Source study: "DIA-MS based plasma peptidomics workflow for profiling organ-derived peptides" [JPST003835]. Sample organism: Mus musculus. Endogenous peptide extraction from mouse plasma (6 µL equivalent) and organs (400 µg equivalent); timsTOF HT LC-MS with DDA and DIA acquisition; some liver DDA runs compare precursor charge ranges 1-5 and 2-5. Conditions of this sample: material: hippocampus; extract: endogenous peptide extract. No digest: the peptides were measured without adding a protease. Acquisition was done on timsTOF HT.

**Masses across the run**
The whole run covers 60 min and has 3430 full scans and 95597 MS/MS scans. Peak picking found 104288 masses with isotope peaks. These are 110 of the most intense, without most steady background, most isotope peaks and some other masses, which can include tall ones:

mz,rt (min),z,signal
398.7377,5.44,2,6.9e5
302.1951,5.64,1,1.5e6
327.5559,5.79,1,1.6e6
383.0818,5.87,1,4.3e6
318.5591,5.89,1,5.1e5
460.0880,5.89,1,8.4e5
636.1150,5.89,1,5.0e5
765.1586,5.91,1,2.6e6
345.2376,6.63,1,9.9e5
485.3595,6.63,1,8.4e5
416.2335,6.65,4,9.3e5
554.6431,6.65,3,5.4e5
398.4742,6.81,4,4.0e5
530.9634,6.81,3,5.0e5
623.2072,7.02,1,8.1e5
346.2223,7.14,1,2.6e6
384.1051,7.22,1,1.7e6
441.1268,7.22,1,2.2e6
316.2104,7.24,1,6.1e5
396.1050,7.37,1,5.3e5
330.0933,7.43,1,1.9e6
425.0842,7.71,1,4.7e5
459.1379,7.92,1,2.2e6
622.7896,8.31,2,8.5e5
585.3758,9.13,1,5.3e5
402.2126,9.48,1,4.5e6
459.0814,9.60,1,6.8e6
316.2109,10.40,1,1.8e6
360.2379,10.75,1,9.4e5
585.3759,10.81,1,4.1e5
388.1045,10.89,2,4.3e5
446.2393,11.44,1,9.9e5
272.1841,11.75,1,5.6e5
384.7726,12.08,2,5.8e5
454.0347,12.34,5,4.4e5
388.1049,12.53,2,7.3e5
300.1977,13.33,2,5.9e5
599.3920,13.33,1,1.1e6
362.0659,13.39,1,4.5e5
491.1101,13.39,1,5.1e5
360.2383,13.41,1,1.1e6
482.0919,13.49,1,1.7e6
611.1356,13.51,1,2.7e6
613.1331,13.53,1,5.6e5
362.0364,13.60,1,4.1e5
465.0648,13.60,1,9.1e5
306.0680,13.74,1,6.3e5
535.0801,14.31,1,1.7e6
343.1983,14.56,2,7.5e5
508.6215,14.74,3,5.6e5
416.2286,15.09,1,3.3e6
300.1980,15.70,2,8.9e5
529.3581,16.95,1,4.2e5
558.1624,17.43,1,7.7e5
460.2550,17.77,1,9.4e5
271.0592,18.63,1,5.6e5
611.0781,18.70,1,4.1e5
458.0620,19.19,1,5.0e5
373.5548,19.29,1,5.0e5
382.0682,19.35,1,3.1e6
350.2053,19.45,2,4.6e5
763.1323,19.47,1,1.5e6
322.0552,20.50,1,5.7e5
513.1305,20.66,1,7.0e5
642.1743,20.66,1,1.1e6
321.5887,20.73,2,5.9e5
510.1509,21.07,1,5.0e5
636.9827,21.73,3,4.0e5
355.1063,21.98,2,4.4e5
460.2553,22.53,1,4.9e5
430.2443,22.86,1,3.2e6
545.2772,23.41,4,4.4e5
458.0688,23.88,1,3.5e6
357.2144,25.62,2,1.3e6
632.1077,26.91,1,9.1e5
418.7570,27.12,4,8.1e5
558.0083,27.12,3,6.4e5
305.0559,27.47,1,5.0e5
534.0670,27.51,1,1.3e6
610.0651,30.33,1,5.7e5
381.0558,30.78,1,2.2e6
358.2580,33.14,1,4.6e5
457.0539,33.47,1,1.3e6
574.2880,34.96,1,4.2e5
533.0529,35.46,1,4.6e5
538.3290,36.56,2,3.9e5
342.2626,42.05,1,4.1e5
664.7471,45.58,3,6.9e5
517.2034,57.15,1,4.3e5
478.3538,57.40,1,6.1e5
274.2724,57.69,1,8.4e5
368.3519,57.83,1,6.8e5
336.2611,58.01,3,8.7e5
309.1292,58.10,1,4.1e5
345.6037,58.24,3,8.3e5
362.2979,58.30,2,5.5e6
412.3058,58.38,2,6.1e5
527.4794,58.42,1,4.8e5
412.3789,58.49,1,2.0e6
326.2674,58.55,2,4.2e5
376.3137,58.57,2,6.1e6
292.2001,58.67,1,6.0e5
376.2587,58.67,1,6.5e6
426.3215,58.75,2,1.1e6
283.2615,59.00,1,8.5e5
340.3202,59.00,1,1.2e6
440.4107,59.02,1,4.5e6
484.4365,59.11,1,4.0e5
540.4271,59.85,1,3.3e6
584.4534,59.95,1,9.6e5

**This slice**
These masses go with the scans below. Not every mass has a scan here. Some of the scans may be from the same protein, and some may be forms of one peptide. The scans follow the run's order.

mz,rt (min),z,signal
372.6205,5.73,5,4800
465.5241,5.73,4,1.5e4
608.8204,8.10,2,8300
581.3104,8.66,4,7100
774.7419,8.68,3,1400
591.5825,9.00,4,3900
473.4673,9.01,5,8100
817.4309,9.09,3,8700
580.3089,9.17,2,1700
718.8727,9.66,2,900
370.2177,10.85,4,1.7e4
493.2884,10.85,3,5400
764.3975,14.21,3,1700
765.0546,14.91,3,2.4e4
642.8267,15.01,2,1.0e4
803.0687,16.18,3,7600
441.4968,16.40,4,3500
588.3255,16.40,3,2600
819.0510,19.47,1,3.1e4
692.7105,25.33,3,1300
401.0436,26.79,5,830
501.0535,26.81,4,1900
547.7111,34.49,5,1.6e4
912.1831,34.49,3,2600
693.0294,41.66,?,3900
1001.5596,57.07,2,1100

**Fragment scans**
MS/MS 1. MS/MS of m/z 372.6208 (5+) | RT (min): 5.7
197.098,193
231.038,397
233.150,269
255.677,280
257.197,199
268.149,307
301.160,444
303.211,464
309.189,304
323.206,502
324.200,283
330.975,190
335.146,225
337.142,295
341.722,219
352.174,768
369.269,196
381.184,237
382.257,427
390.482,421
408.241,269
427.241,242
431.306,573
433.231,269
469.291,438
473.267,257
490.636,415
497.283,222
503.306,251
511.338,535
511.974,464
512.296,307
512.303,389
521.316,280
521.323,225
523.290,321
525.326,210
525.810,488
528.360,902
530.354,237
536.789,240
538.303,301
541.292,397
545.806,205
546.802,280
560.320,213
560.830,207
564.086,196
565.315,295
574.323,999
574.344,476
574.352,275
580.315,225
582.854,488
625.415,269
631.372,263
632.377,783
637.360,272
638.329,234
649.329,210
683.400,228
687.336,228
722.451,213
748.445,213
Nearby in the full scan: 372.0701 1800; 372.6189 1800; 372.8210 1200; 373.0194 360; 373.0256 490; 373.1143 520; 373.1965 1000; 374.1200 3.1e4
Peak identities:
303.211	y2+
431.306	y3+
528.360	y4+
625.415	y5+
582.854	y10++
631.372	y11++
301.160	b3+
497.283	b5+
511.338	y4-NH3+
525.326	y9-H2O++
525.810	y9-NH3++
574.344	y10-NH3++
381.184	b4-NH3+
580.315	b6-H2O+
323.206	int(PPK)
Peptide candidates:
  SGRPVTPPRTANPPKKR 99%
Source protein: Serine/threonine-protein phosphatase PP1-beta catalytic subunit (Ppp1cb, P62141)

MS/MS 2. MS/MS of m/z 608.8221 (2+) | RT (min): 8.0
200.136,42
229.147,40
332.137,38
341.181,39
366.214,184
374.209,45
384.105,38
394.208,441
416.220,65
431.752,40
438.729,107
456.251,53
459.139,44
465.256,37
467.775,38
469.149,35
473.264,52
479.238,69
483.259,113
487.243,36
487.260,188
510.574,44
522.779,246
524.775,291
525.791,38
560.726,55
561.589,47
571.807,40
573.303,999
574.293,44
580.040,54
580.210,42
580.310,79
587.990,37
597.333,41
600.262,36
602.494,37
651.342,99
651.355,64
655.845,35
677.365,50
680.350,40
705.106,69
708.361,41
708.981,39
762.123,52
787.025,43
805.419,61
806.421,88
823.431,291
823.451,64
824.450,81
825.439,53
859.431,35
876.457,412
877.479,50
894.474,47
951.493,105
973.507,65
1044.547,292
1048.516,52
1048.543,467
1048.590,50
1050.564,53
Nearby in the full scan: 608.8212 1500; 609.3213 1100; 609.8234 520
Peak identities:
341.181	y4+
597.333	y6+
823.431	y8+
894.474	y9+
951.493	y10+
1048.543	y11+
524.775	y11++
573.303	y12++
394.208	b5+
876.457	b9+
438.729	b9++
973.507	b10+
487.260	b10++
1044.547	b11+
522.779	b11++
580.310	y6-NH3+
708.361	y7-H2O+
805.419	y8-H2O+
859.431	b9-NH3+
366.214	a5+
483.259	int(PEKQ)
651.342	int(PEKQPA)
Peptide candidates:
  APPGAPEKQPAPG 99%
Source protein: Synaptophysin (Syp, Q62277)

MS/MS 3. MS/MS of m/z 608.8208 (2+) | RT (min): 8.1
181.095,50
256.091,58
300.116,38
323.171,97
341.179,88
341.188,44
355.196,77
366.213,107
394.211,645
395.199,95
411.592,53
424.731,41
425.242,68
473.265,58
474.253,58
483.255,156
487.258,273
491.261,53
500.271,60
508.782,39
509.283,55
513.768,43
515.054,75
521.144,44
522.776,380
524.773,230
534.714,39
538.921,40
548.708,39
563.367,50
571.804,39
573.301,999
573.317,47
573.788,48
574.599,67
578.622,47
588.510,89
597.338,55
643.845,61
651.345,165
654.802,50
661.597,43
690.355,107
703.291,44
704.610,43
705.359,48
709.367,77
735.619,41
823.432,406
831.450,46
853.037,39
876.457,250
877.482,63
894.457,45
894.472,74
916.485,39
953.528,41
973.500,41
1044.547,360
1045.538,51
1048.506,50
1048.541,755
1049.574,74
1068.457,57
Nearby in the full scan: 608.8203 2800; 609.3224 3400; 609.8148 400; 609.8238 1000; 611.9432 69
Same precursor as scan 2 and at about the same time. The peaks in common include scan 2's b11++, y4+, y6+, y8+, y9+, y11+, y11++ and y12++.
Peak identities:
341.179	y4+
597.338	y6+
823.432	y8+
894.472	y9+
1048.541	y11+
524.773	y11++
573.301	y12++
323.171	b4+
394.211	b5+
491.261	b6+
876.457	b9+
973.500	b10+
487.258	b10++
1044.547	b11+
522.776	b11++
513.768	b11-H2O++
366.213	a5+
355.196	int(PEK)
483.255	int(PEKQ)
651.345	int(PEKQPA)
Peptide candidates:
  APPGAPEKQPAPG 99%
Source protein: Synaptophysin (Syp, Q62277)

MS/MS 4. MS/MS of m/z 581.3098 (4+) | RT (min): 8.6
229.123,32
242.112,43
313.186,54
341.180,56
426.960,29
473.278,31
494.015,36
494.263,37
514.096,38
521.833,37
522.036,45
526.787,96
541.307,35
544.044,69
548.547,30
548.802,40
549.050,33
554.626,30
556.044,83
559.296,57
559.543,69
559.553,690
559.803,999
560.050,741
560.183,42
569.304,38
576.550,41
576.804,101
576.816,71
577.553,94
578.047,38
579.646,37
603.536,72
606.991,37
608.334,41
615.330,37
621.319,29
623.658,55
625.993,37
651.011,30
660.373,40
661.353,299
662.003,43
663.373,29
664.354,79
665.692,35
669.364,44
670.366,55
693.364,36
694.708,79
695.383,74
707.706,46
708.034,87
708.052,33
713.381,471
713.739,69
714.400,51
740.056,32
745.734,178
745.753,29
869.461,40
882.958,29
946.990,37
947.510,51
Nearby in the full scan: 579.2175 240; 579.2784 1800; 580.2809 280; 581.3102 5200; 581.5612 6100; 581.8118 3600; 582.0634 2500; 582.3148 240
Peak identities:
661.353	y6+
623.658	y16+++
713.381	y19+++
745.734	y20+++
559.553	y20++++
242.112	b3+
341.180	b4+
554.626	b15+++
608.334	b7-H2O+
313.186	a4+
576.804	p-H2O++++
559.803	y20++++ M+1
560.050	y20++++ M+2
Peptide candidates:
  SPGVLTAARERKHEEGTEKLN 90%
Source protein: Protein EVI2A (Evi2a, P20934)

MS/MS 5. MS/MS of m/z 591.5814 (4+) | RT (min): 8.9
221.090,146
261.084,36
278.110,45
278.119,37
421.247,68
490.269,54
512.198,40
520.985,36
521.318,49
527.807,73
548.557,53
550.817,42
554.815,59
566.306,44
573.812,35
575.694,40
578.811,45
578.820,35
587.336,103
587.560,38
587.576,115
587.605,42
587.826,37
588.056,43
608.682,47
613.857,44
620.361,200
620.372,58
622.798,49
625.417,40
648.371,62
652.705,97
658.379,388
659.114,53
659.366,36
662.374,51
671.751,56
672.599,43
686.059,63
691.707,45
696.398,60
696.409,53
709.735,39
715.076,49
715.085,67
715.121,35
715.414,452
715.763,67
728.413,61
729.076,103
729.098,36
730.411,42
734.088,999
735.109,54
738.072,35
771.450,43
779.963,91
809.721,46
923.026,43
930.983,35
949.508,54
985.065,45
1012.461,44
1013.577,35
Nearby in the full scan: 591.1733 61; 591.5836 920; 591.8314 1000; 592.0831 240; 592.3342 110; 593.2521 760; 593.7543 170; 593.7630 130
Peak identities:
625.417	y5+
421.247	y11+++
779.963	y14++
620.361	y17+++
658.379	y18+++
715.076	y20+++
734.088	y21+++
550.817	y21++++
221.090	b2+
278.110	b3+
730.411	b21+++
771.450	y14-NH3++
587.336	p-NH3++++
Peptide candidates:
  YGGLNSGRPVTPPRTANPPKKR 90%
Source protein: Serine/threonine-protein phosphatase PP1-beta catalytic subunit (Ppp1cb, P62141)

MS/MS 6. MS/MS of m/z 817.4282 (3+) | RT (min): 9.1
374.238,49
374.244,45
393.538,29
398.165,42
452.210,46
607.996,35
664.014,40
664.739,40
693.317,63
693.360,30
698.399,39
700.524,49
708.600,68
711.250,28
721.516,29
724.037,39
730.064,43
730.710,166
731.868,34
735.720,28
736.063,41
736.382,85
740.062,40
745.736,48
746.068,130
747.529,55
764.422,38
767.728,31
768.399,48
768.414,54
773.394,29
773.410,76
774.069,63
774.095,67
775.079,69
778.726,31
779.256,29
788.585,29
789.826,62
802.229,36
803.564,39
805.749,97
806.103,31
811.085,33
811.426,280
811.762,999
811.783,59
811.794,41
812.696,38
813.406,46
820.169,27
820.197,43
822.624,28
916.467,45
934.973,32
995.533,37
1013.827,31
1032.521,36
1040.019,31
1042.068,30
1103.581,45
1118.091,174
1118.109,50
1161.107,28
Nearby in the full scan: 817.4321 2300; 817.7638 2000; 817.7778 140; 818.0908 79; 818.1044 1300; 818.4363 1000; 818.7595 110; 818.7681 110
Peak identities:
374.238	y3+
813.406	y13++
934.973	y16++
1118.091	y20++
745.736	y20+++
452.210	b5-NH3+
811.426	p-H2O+++
811.762	p-NH3+++
Peptide candidates:
  QSPGVLTAARERKHEEGTEKLN 60%
Source protein: Protein EVI2A (Evi2a, P20934), if the peptide is right

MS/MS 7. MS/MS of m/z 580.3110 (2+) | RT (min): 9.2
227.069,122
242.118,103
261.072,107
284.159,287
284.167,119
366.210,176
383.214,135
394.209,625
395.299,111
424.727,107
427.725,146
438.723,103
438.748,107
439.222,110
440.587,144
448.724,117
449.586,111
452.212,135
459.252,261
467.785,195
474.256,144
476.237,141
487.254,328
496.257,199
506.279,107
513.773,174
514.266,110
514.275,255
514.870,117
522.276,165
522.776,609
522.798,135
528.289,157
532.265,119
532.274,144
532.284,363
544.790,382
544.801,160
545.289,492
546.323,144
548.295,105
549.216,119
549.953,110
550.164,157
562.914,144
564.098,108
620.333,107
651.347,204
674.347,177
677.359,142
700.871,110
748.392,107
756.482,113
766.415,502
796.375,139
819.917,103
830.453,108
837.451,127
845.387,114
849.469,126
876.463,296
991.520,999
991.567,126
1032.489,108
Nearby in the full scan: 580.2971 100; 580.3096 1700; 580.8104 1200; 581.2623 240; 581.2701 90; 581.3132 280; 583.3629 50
Against scan 3, this peptide measures about 57.02 Da lighter. Shared peaks include scan 3's b5+, b9+, b10++ and b11++. Moved by the same mass, divided by the ion's charge: that scan's y4+ to 284.159 (y3+ here), y8+ to 766.415 (y7+ here), y9+ to 837.451 (y8+ here), y11+ to 991.520 (y10+ here), y11++ to 496.257 (y10++ here).
Peak identities:
284.159	y3+
766.415	y7+
837.451	y8+
991.520	y10+
496.257	y10++
544.790	y11++
394.209	b5+
748.392	b8+
876.463	b9+
487.254	b10++
522.776	b11++
651.347	y6-H2O+
439.222	y9-NH3++
513.773	b11-H2O++
514.266	b11-NH3++
366.210	a5+
452.212	int(PGAPE)
545.289	y11++ M+1
Peptide candidates:
  APPGAPEKQPAP 98%
Source protein: Synaptophysin (Syp, Q62277)

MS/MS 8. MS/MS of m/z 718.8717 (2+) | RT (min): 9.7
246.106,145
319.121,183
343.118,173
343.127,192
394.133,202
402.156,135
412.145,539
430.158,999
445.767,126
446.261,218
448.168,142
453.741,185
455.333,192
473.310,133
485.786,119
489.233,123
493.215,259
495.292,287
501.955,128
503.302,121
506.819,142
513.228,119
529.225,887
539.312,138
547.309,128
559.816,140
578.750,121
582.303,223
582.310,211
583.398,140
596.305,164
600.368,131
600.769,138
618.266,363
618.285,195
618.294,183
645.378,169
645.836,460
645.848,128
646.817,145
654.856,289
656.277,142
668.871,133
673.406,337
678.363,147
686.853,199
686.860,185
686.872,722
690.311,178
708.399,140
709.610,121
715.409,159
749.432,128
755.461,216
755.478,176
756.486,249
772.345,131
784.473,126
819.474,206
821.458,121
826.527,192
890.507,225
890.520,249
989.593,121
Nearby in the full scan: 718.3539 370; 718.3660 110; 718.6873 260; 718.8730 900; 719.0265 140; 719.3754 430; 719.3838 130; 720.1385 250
Peak identities:
473.310	y4+
819.474	y7+
890.507	y8+
445.767	y8++
989.593	y9+
495.292	y9++
448.168	b5+
618.266	b7+
596.305	b12++
645.836	b13++
755.478	y7-CH4SO+
343.127	b4-H2O+
430.158	b5-H2O+
529.225	b6-H2O+
772.345	b9-CH4SO+
246.106	a3+
686.872	p-CH4SO++
455.333	int(KKVV)
503.302	int(M[+15.9949]KKV)
Peptide candidates:
  [+42.0106]-SGSSSVAAM[+15.9949]KKVVQ 90%
Source protein: Guanine nucleotide-binding protein G(I)/G(S)/G(O) subunit gamma-5 (Gng5, Q80SZ7)

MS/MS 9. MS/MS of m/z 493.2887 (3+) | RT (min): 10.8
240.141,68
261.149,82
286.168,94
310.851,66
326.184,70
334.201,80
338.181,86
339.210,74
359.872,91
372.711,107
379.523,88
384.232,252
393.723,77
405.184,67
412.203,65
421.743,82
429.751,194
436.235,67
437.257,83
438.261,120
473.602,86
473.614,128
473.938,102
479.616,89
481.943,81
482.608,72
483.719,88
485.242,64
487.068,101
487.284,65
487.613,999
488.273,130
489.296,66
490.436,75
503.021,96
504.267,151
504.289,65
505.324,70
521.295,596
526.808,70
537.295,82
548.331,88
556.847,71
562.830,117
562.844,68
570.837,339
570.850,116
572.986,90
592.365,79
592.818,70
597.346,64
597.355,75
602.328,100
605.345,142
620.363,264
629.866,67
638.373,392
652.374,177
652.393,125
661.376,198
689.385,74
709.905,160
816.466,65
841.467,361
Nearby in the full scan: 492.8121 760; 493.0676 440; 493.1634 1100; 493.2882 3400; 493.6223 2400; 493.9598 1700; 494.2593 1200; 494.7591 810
Peak identities:
338.181	y2+
605.345	y5+
429.751	y7++
597.346	y10++
661.376	y11++
384.232	b3+
521.295	b4+
261.149	b4++
620.363	b5+
437.257	b7++
570.837	b10++
652.374	b11++
372.711	y6-NH3++
841.467	y7-NH3+
504.267	b4-NH3+
592.365	a5+
487.284	p-H2O+++
487.613	p-NH3+++
Peptide candidates:
  RQVHVPRGPLYR 99%
Source protein: Immunoglobulin superfamily member 8 (Igsf8, Q8R366)

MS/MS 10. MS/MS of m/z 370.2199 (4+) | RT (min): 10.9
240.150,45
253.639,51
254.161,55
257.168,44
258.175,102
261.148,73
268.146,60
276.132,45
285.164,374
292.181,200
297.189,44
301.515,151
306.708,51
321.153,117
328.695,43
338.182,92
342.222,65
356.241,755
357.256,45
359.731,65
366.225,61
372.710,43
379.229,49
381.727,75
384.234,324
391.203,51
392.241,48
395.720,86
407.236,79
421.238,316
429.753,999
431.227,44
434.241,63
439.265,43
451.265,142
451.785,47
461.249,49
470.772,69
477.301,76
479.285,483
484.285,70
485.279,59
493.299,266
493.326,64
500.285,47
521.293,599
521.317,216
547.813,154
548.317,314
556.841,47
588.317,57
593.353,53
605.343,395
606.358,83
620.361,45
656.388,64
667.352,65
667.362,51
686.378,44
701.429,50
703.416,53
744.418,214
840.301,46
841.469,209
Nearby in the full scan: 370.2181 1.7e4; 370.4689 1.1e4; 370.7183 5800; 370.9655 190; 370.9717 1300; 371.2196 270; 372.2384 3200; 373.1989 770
The same neutral mass as scan 9, in a different charge state and at about the same time. Shared peaks include that scan's b3+, b4+, b4++, b5+, y2+, y5+ and y7++.
Peak identities:
338.182	y2+
451.265	y3+
548.317	y4+
605.343	y5+
429.753	y7++
479.285	y8++
547.813	y9++
285.164	b2+
384.234	b3+
521.293	b4+
261.148	b4++
620.361	b5+
321.153	y2-NH3+
434.241	y3-NH3+
588.317	y5-NH3+
744.418	y6-NH3+
372.710	y6-NH3++
841.469	y7-NH3+
421.238	y7-NH3++
470.772	y8-NH3++
366.225	b3-H2O+
356.241	a3+
493.299	a4+
254.161	int(PR)
431.227	int(GPLY)
521.317	int(PRGPL)
Peptide candidates:
  RQVHVPRGPLYR 99%
Source protein: Immunoglobulin superfamily member 8 (Igsf8, Q8R366)

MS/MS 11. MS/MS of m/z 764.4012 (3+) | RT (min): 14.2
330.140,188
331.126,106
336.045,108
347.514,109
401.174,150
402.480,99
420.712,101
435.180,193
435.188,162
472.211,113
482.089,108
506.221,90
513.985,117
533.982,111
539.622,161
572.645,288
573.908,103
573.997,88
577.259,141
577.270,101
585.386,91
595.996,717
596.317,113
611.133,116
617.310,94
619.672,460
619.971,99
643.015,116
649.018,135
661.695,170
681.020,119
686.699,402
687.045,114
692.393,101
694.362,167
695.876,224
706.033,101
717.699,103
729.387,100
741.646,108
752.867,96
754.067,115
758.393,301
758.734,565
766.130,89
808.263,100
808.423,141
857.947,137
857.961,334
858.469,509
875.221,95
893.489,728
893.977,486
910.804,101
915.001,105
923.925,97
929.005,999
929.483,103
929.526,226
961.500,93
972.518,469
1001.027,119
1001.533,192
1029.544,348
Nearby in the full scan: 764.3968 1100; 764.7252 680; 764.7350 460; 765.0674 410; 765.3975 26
Peak identities:
435.180	y5+
506.221	y6+
577.259	y7+
420.712	b9++
695.876	b14++
808.423	b16++
857.961	b17++
893.489	b18++
929.005	b19++
972.518	b20++
1001.027	b21++
1029.544	b22++
330.140	y4-H2O+
331.126	y4-NH3+
758.393	p-H2O+++
758.734	p-NH3+++
858.469	b17++ M+1
1001.533	b21++ M+1
Peptide candidates:
  GTQGAKEAPVPRPTPQVAASGGQS 90%
Source protein: Serine/threonine-protein phosphatase 2A 56 kDa regulatory subunit beta isoform (Ppp2r5b, Q6PD28)

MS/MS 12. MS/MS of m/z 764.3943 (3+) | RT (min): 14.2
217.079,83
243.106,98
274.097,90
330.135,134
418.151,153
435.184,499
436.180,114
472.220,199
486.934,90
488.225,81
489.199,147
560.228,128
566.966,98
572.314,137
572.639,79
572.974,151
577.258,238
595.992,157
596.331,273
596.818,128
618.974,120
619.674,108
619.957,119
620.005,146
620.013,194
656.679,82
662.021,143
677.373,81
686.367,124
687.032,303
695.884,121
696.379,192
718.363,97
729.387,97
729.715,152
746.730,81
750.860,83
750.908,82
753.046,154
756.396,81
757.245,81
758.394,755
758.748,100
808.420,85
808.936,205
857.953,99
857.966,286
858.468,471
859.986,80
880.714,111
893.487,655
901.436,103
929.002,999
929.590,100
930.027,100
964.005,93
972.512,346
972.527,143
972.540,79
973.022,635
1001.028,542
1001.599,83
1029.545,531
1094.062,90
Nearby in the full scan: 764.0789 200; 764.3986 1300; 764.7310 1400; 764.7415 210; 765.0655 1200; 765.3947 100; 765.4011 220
The same precursor as scan 11 and at about the same time. Recurring here: that scan's b17++, b18++, b19++, b20++, b21++, b22++, y5+ and y7+.
Peak identities:
435.184	y5+
577.258	y7+
901.436	y10+
596.818	b12++
695.884	b14++
808.420	b16++
857.966	b17++
893.487	b18++
929.002	b19++
972.512	b20++
1001.028	b21++
1029.545	b22++
217.079	y2-NH3+
330.135	y4-H2O+
418.151	y5-NH3+
489.199	y6-NH3+
560.228	y7-NH3+
964.005	b20-NH3++
758.394	p-H2O+++
677.373	int(PRPTPQ)
696.379	b14++ M+1
858.468	b17++ M+1
973.022	b20++ M+1
Peptide candidates:
  GTQGAKEAPVPRPTPQVAASGGQS 90%
Source protein: Serine/threonine-protein phosphatase 2A 56 kDa regulatory subunit beta isoform (Ppp2r5b, Q6PD28)

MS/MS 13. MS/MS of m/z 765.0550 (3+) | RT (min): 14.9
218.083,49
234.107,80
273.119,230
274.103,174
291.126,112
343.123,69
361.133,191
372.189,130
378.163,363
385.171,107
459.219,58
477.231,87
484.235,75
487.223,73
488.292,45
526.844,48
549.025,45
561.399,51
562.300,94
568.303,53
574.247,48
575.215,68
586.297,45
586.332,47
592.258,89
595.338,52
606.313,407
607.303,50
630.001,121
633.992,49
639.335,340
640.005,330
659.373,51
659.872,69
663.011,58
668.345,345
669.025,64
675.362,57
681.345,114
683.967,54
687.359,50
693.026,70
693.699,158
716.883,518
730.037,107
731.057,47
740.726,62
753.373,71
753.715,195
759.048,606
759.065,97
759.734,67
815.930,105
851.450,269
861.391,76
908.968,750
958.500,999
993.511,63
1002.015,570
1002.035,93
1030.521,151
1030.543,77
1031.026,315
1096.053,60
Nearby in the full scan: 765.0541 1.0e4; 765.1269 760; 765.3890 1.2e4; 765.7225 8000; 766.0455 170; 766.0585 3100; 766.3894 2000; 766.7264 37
Peak identities:
234.107	y2+
291.126	y3+
378.163	y4+
477.231	y5+
592.258	y6+
861.391	y9+
595.338	b11++
659.373	b13++
716.883	b14++
815.930	b16++
851.450	b17++
908.968	b18++
958.500	b19++
1002.015	b20++
1030.521	b21++
273.119	y3-H2O+
274.103	y3-NH3+
361.133	y4-NH3+
459.219	y5-H2O+
574.247	y6-H2O+
586.332	b11-H2O++
993.511	b20-NH3++
759.048	p-H2O+++
372.189	int(VSGQ)
385.171	int(ADPT)
659.872	b13++ M+1
1031.026	b21++ M+1
Peptide candidates:
  LYIKRAQTGSAGADPTADVSGQS 90%
Source protein: CLIP-associating protein 2 (Clasp2, Q8BRT1)

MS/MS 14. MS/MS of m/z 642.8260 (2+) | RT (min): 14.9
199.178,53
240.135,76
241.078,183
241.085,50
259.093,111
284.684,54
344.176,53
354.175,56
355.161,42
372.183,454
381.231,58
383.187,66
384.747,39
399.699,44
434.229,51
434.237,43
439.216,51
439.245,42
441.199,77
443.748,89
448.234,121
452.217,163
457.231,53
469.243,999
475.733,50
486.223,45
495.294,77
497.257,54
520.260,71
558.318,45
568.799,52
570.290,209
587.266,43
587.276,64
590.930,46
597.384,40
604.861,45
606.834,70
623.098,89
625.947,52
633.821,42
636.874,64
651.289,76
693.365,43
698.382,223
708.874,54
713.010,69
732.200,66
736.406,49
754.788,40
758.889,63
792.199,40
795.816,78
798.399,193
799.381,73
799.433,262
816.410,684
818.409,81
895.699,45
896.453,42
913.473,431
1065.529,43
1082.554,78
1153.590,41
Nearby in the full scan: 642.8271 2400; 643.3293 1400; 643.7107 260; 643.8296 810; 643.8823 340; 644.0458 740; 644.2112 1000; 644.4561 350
Peak identities:
469.243	y5+
570.290	y6+
698.382	y7+
799.433	y8+
259.093	b2+
372.183	b3+
486.223	b4+
587.266	b5+
816.410	b7+
913.473	b8+
457.231	b8++
355.161	y4-NH3+
452.217	y5-NH3+
241.085	b2-H2O+
798.399	b7-H2O+
799.381	b7-NH3+
399.699	b7-H2O++
896.453	b8-NH3+
448.234	b8-H2O++
497.257	b9-NH3++
344.176	a3+
633.821	p-H2O++
240.135	int(PAA)
Peptide candidates:
  [+42.0106]-SELNTKTPPAAN 99%
Source protein: Purkinje cell protein 4-like protein 1 (Pcp4l1, Q6W8Q3)

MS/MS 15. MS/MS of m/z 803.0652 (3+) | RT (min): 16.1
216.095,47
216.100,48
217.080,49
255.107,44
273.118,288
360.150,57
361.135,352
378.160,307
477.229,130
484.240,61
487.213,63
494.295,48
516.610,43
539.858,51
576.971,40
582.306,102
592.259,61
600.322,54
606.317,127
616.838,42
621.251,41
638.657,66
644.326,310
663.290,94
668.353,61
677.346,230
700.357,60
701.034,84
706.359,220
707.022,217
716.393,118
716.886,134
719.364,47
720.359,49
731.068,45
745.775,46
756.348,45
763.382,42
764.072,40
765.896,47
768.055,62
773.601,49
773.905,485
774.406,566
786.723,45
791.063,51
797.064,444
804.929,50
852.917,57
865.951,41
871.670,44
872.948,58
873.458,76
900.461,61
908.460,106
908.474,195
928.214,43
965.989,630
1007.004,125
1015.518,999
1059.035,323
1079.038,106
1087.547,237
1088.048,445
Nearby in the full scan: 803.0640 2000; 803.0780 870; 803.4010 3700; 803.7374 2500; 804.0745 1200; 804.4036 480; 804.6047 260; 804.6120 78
Compared with scan 13, the neutral mass is about 114.03 Da heavier. Shared peaks include scan 13's y4+, y5+ and y6+. Shifted by that mass, divided by the ion's charge: scan 13's b13++ to 716.393 (b14++ here), b14++ to 773.905 (b15++ here), b16++ to 872.948 (b17++ here), b17++ to 908.474 (b18++ here), b18++ to 965.989 (b19++ here).
Peak identities:
378.160	y4+
477.229	y5+
592.259	y6+
663.290	y7+
494.295	b8++
616.838	b11++
716.393	b14++
773.905	b15++
872.948	b17++
908.474	b18++
965.989	b19++
1015.518	b20++
1059.035	b21++
1087.547	b22++
216.100	y2-H2O+
217.080	y2-NH3+
273.118	y3-H2O+
360.150	y4-H2O+
361.135	y4-NH3+
1007.004	b20-NH3++
1079.038	b22-NH3++
797.064	p-H2O+++
484.240	int(PTADV)
774.406	b15++ M+1
873.458	b17++ M+1
1088.048	b22++ M+1
Peptide candidates:
  NLYIKRAQTGSAGADPTADVSGQS 90%
Source protein: CLIP-associating protein 2 (Clasp2, Q8BRT1)

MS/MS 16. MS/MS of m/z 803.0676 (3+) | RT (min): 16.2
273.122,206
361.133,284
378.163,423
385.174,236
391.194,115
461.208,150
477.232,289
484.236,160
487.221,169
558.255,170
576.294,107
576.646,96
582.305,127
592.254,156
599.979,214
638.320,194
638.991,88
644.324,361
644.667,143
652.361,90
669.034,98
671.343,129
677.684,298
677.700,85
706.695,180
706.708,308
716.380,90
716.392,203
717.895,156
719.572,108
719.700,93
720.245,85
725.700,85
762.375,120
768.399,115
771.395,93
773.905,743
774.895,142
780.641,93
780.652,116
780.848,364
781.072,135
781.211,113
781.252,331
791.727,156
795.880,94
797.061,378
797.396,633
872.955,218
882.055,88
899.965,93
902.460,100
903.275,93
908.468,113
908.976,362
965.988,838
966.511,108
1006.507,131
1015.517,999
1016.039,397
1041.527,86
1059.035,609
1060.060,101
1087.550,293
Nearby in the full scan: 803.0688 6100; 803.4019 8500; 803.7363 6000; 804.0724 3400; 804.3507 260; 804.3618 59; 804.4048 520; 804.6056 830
Same precursor as scan 15 and at about the same time. Shared peaks include scan 15's b18++, b19++, b20++, b21++, b22++, y4+, y5+ and y6+.
Peak identities:
378.163	y4+
477.232	y5+
592.254	y6+
391.194	b3+
652.361	b12++
716.392	b14++
773.905	b15++
872.955	b17++
908.468	b18++
965.988	b19++
1015.517	b20++
1059.035	b21++
1087.550	b22++
273.122	y3-H2O+
361.133	y4-NH3+
899.965	b18-NH3++
1006.507	b20-H2O++
797.061	p-H2O+++
797.396	p-NH3+++
385.174	int(ADPT)
Peptide candidates:
  NLYIKRAQTGSAGADPTADVSGQS 90%
Source protein: CLIP-associating protein 2 (Clasp2, Q8BRT1)

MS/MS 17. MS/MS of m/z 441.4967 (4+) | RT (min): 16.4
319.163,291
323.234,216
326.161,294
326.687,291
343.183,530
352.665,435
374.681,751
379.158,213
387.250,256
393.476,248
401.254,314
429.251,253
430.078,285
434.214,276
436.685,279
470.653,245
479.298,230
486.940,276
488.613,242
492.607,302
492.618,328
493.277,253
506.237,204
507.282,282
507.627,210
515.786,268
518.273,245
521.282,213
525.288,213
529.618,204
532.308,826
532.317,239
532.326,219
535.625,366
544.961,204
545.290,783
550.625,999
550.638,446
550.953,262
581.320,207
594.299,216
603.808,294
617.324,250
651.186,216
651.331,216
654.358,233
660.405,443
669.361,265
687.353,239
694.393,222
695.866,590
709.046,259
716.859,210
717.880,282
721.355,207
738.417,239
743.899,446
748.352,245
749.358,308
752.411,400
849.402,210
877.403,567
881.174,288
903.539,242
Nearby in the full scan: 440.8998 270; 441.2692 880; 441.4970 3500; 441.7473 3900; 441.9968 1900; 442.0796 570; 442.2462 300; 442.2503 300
Peak identities:
532.308	y5+
660.405	y6+
387.250	y7++
654.358	y11++
488.613	y12+++
550.625	y13+++
752.411	b12++
507.282	y9-NH3++
651.331	b10-NH3++
743.899	b12-NH3++
401.254	int(KSKG)
434.214	int(RYN)
Peptide candidates:
  IWRYNQELKSKGIQ 99%
Source protein: Mitochondrial pyruvate carrier 2 (Mpc2, Q9D023)

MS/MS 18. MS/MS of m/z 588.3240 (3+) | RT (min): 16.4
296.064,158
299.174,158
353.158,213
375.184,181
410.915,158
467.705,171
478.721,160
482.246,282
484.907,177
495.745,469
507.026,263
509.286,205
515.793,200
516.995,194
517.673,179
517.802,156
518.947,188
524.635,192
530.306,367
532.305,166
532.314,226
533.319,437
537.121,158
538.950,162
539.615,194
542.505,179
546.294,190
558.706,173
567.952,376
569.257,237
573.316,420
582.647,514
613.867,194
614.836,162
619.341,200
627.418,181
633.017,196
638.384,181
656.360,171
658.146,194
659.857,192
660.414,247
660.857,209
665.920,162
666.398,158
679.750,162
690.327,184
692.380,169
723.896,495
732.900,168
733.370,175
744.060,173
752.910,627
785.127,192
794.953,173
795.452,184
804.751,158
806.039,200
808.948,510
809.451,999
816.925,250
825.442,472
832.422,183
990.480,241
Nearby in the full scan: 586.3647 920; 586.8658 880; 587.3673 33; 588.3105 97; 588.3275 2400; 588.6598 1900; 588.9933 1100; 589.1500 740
Peak identities:
532.305	y5+
660.414	y6+
515.793	y9++
825.442	y13++
619.341	b4+
733.370	b5+
990.480	b7+
495.745	b7++
659.857	b10++
723.896	b11++
808.948	b13++
816.925	y13-NH3++
582.647	p-NH3+++
Peptide candidates:
  IWRYNQELKSKGIQ 99%
Source protein: Mitochondrial pyruvate carrier 2 (Mpc2, Q9D023)

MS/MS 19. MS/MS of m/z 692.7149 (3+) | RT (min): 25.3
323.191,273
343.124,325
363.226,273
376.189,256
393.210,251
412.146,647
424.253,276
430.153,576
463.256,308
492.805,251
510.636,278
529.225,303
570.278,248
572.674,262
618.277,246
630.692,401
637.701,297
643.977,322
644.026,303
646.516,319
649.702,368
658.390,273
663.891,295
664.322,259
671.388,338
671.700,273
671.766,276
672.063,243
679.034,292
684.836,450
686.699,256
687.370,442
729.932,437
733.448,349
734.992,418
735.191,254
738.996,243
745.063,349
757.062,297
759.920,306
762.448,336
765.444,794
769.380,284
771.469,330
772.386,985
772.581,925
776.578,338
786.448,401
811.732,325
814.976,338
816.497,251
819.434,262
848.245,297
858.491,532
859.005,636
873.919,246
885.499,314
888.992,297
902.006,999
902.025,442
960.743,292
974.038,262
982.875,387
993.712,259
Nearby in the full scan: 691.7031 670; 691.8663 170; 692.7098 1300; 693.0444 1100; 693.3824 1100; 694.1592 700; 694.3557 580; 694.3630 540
Peak identities:
658.390	y5+
786.448	y6+
885.499	y7+
492.805	y8++
729.932	y12++
765.444	y13++
814.976	y14++
858.491	y15++
902.006	y16++
974.038	y18++
618.277	b7+
733.448	y13-CH4SO++
343.124	b4-H2O+
430.153	b5-H2O+
529.225	b6-H2O+
686.699	p-H2O+++
Peptide candidates:
  [+42.0106]-SGSSSVAAM[+15.9949]KKVVQQLRLE 99%
Source protein: Guanine nucleotide-binding protein G(I)/G(S)/G(O) subunit gamma-5 (Gng5, Q80SZ7)

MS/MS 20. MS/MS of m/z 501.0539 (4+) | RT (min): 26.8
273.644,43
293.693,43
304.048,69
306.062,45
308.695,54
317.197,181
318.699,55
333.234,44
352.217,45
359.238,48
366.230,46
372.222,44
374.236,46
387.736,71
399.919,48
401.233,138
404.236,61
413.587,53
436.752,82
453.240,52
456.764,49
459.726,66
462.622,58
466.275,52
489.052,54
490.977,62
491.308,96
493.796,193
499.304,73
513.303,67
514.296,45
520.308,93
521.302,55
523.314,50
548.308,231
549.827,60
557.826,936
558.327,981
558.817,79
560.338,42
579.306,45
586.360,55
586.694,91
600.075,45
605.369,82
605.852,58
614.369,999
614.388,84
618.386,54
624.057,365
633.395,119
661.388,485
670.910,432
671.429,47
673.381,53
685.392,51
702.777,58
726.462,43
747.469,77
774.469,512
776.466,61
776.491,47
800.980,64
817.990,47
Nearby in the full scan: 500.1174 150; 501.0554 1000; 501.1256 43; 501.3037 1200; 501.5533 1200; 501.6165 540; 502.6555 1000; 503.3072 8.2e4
Peak identities:
359.238	y3+
493.796	y9++
557.826	y10++
372.222	y10+++
614.369	y11++
670.910	y12++
800.980	y14++
586.360	y15+++
624.057	y16+++
401.233	b3+
548.308	b4+
661.388	b5+
774.469	b6+
387.736	b6++
605.369	y11-H2O++
605.852	y11-NH3++
499.304	b8-H2O++
520.308	a4+
633.395	a5+
558.327	y10++ M+1
586.694	y15+++ M+1
Peptide candidates:
  MIRFILIQNRAGKTRLA 99%
Source protein: AP-2 complex subunit sigma (Ap2s1, P62743)

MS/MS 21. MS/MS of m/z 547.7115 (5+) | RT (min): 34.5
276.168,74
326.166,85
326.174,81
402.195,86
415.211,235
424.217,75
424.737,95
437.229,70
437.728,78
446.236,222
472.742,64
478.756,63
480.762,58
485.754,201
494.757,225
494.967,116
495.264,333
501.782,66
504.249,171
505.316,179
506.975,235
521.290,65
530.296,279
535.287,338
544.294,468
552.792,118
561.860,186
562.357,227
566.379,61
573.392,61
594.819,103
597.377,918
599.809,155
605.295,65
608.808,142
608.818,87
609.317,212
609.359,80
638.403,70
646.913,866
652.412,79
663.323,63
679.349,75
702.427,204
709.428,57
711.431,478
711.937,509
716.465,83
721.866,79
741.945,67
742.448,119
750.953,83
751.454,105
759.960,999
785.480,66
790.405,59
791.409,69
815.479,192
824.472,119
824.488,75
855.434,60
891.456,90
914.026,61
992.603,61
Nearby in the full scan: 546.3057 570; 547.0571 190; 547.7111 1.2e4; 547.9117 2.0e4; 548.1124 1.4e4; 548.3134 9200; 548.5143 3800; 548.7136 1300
Peak identities:
716.465	y6+
505.316	y8++
561.860	y9++
597.377	y10++
646.913	y11++
711.431	y12++
759.960	y13++
506.975	y13+++
824.488	y14++
504.249	b4+
605.295	b5+
790.405	b7+
891.456	b8+
446.236	b8++
494.757	b9++
544.294	b10++
608.818	b11++
721.866	b13++
992.603	y8-NH3+
638.403	y11-NH3++
702.427	y12-H2O++
750.953	y13-H2O++
751.454	y13-NH3++
815.479	y14-H2O++
914.026	y16-NH3++
437.229	b8-H2O++
485.754	b9-H2O++
535.287	b10-H2O++
599.809	b11-H2O++
326.174	int(PVE)
437.728	b8-H2O++ M+1
562.357	y9++ M+1
711.937	y12++ M+1
Peptide candidates:
  [+42.0106]-AFKDTGKTPVEPEVAIHRIRITLT 99%
Source protein: Small ribosomal subunit protein uS10 (Rps20, P60867)

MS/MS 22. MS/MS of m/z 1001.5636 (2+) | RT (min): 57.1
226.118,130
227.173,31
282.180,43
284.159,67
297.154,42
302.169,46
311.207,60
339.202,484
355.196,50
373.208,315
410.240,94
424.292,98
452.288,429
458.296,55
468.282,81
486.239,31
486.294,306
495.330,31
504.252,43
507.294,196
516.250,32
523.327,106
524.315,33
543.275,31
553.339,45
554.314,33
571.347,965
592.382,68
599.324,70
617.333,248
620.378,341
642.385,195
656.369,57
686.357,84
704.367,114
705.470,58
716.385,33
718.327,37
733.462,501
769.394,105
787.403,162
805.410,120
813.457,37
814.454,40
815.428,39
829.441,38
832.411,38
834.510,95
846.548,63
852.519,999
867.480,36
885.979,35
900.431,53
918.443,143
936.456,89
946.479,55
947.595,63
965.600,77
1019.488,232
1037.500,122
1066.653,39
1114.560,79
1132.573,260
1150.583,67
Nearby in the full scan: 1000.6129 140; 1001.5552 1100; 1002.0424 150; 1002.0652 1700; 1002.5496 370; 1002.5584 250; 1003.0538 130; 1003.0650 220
Peak identities:
571.347	y5+
642.385	y6+
852.519	y8+
965.600	y9+
1066.653	y10+
302.169	b3+
373.208	b4+
486.294	b5+
617.333	b6+
704.367	b7+
805.410	b8+
936.456	b9+
1037.500	b10+
1150.583	b11+
553.339	y5-H2O+
554.314	y5-NH3+
834.510	y8-H2O+
947.595	y9-H2O+
284.159	b3-H2O+
355.196	b4-H2O+
468.282	b5-H2O+
599.324	b6-H2O+
686.357	b7-H2O+
787.403	b8-H2O+
918.443	b9-H2O+
1019.488	b10-H2O+
1132.573	b11-H2O+
458.296	a5+
226.118	int(PQ)
227.173	int(LI)
282.180	int(PLA)
297.154	int(APQ)
339.202	int(PQL)
410.240	int(LAPQ)
452.288	int(PQLI)
507.294	int(PLAPQ)
620.378	int(PLAPQL)
Peptide candidates:
  STLAIMSTMTLPLAPQLIT 90%
Source protein: NADH-ubiquinone oxidoreductase chain 2 (mt-Nd2, P03893)

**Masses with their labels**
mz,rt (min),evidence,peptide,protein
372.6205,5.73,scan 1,SGRPVTPPRTANPPKKR,Ppp1cb
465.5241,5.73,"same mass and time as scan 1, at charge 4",SGRPVTPPRTANPPKKR,Ppp1cb
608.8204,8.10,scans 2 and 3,APPGAPEKQPAPG,Syp
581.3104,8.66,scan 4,SPGVLTAARERKHEEGTEKLN,Evi2a
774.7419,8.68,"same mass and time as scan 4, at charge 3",SPGVLTAARERKHEEGTEKLN,Evi2a
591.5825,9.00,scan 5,YGGLNSGRPVTPPRTANPPKKR,Ppp1cb
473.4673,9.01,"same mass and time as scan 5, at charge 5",YGGLNSGRPVTPPRTANPPKKR,Ppp1cb
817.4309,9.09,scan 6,QSPGVLTAARERKHEEGTEKLN (uncertain),"Evi2a, if the peptide is right"
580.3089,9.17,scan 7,APPGAPEKQPAP,Syp
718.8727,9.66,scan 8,[+42.0106]-SGSSSVAAM[+15.9949]KKVVQ,Gng5
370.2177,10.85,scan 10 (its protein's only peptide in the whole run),RQVHVPRGPLYR,Igsf8 (rests on one peptide)
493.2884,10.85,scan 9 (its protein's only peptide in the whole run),RQVHVPRGPLYR,Igsf8 (rests on one peptide)
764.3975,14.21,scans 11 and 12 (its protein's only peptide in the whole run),GTQGAKEAPVPRPTPQVAASGGQS,Ppp2r5b (rests on one peptide)
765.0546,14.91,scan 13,LYIKRAQTGSAGADPTADVSGQS,Clasp2
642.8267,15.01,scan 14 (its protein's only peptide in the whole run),[+42.0106]-SELNTKTPPAAN,Pcp4l1 (rests on one peptide)
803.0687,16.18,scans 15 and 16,NLYIKRAQTGSAGADPTADVSGQS,Clasp2
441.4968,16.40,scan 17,IWRYNQELKSKGIQ,Mpc2
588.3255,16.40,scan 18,IWRYNQELKSKGIQ,Mpc2
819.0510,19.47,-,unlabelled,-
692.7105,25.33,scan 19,[+42.0106]-SGSSSVAAM[+15.9949]KKVVQQLRLE,Gng5
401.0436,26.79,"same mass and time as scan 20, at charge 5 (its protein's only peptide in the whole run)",MIRFILIQNRAGKTRLA,Ap2s1 (rests on one peptide)
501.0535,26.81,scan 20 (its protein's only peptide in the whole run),MIRFILIQNRAGKTRLA,Ap2s1 (rests on one peptide)
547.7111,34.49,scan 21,[+42.0106]-AFKDTGKTPVEPEVAIHRIRITLT,Rps20
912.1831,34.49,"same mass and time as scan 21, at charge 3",[+42.0106]-AFKDTGKTPVEPEVAIHRIRITLT,Rps20
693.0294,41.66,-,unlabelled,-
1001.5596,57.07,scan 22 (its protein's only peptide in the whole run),STLAIMSTMTLPLAPQLIT,mt-Nd2 (rests on one peptide)

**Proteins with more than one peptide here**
- Scans 1 and 5: 2 peptides of Serine/threonine-protein phosphatase PP1-beta catalytic subunit (Ppp1cb, P62141). These scans cover residues 306-327 of its 327 residues.
- Scans 2, 3 and 7: 2 peptides of Synaptophysin (Syp, Q62277). These scans cover residues 236-248 of its 314 residues.
- Scans 8 and 19: 2 peptides of Guanine nucleotide-binding protein G(I)/G(S)/G(O) subunit gamma-5 (Gng5, Q80SZ7). These scans cover residues 2-20 of its 68 residues.
- Scans 13, 15 and 16: 2 peptides of CLIP-associating protein 2 (Clasp2, Q8BRT1). These scans cover residues 1263-1286 of its 1286 residues.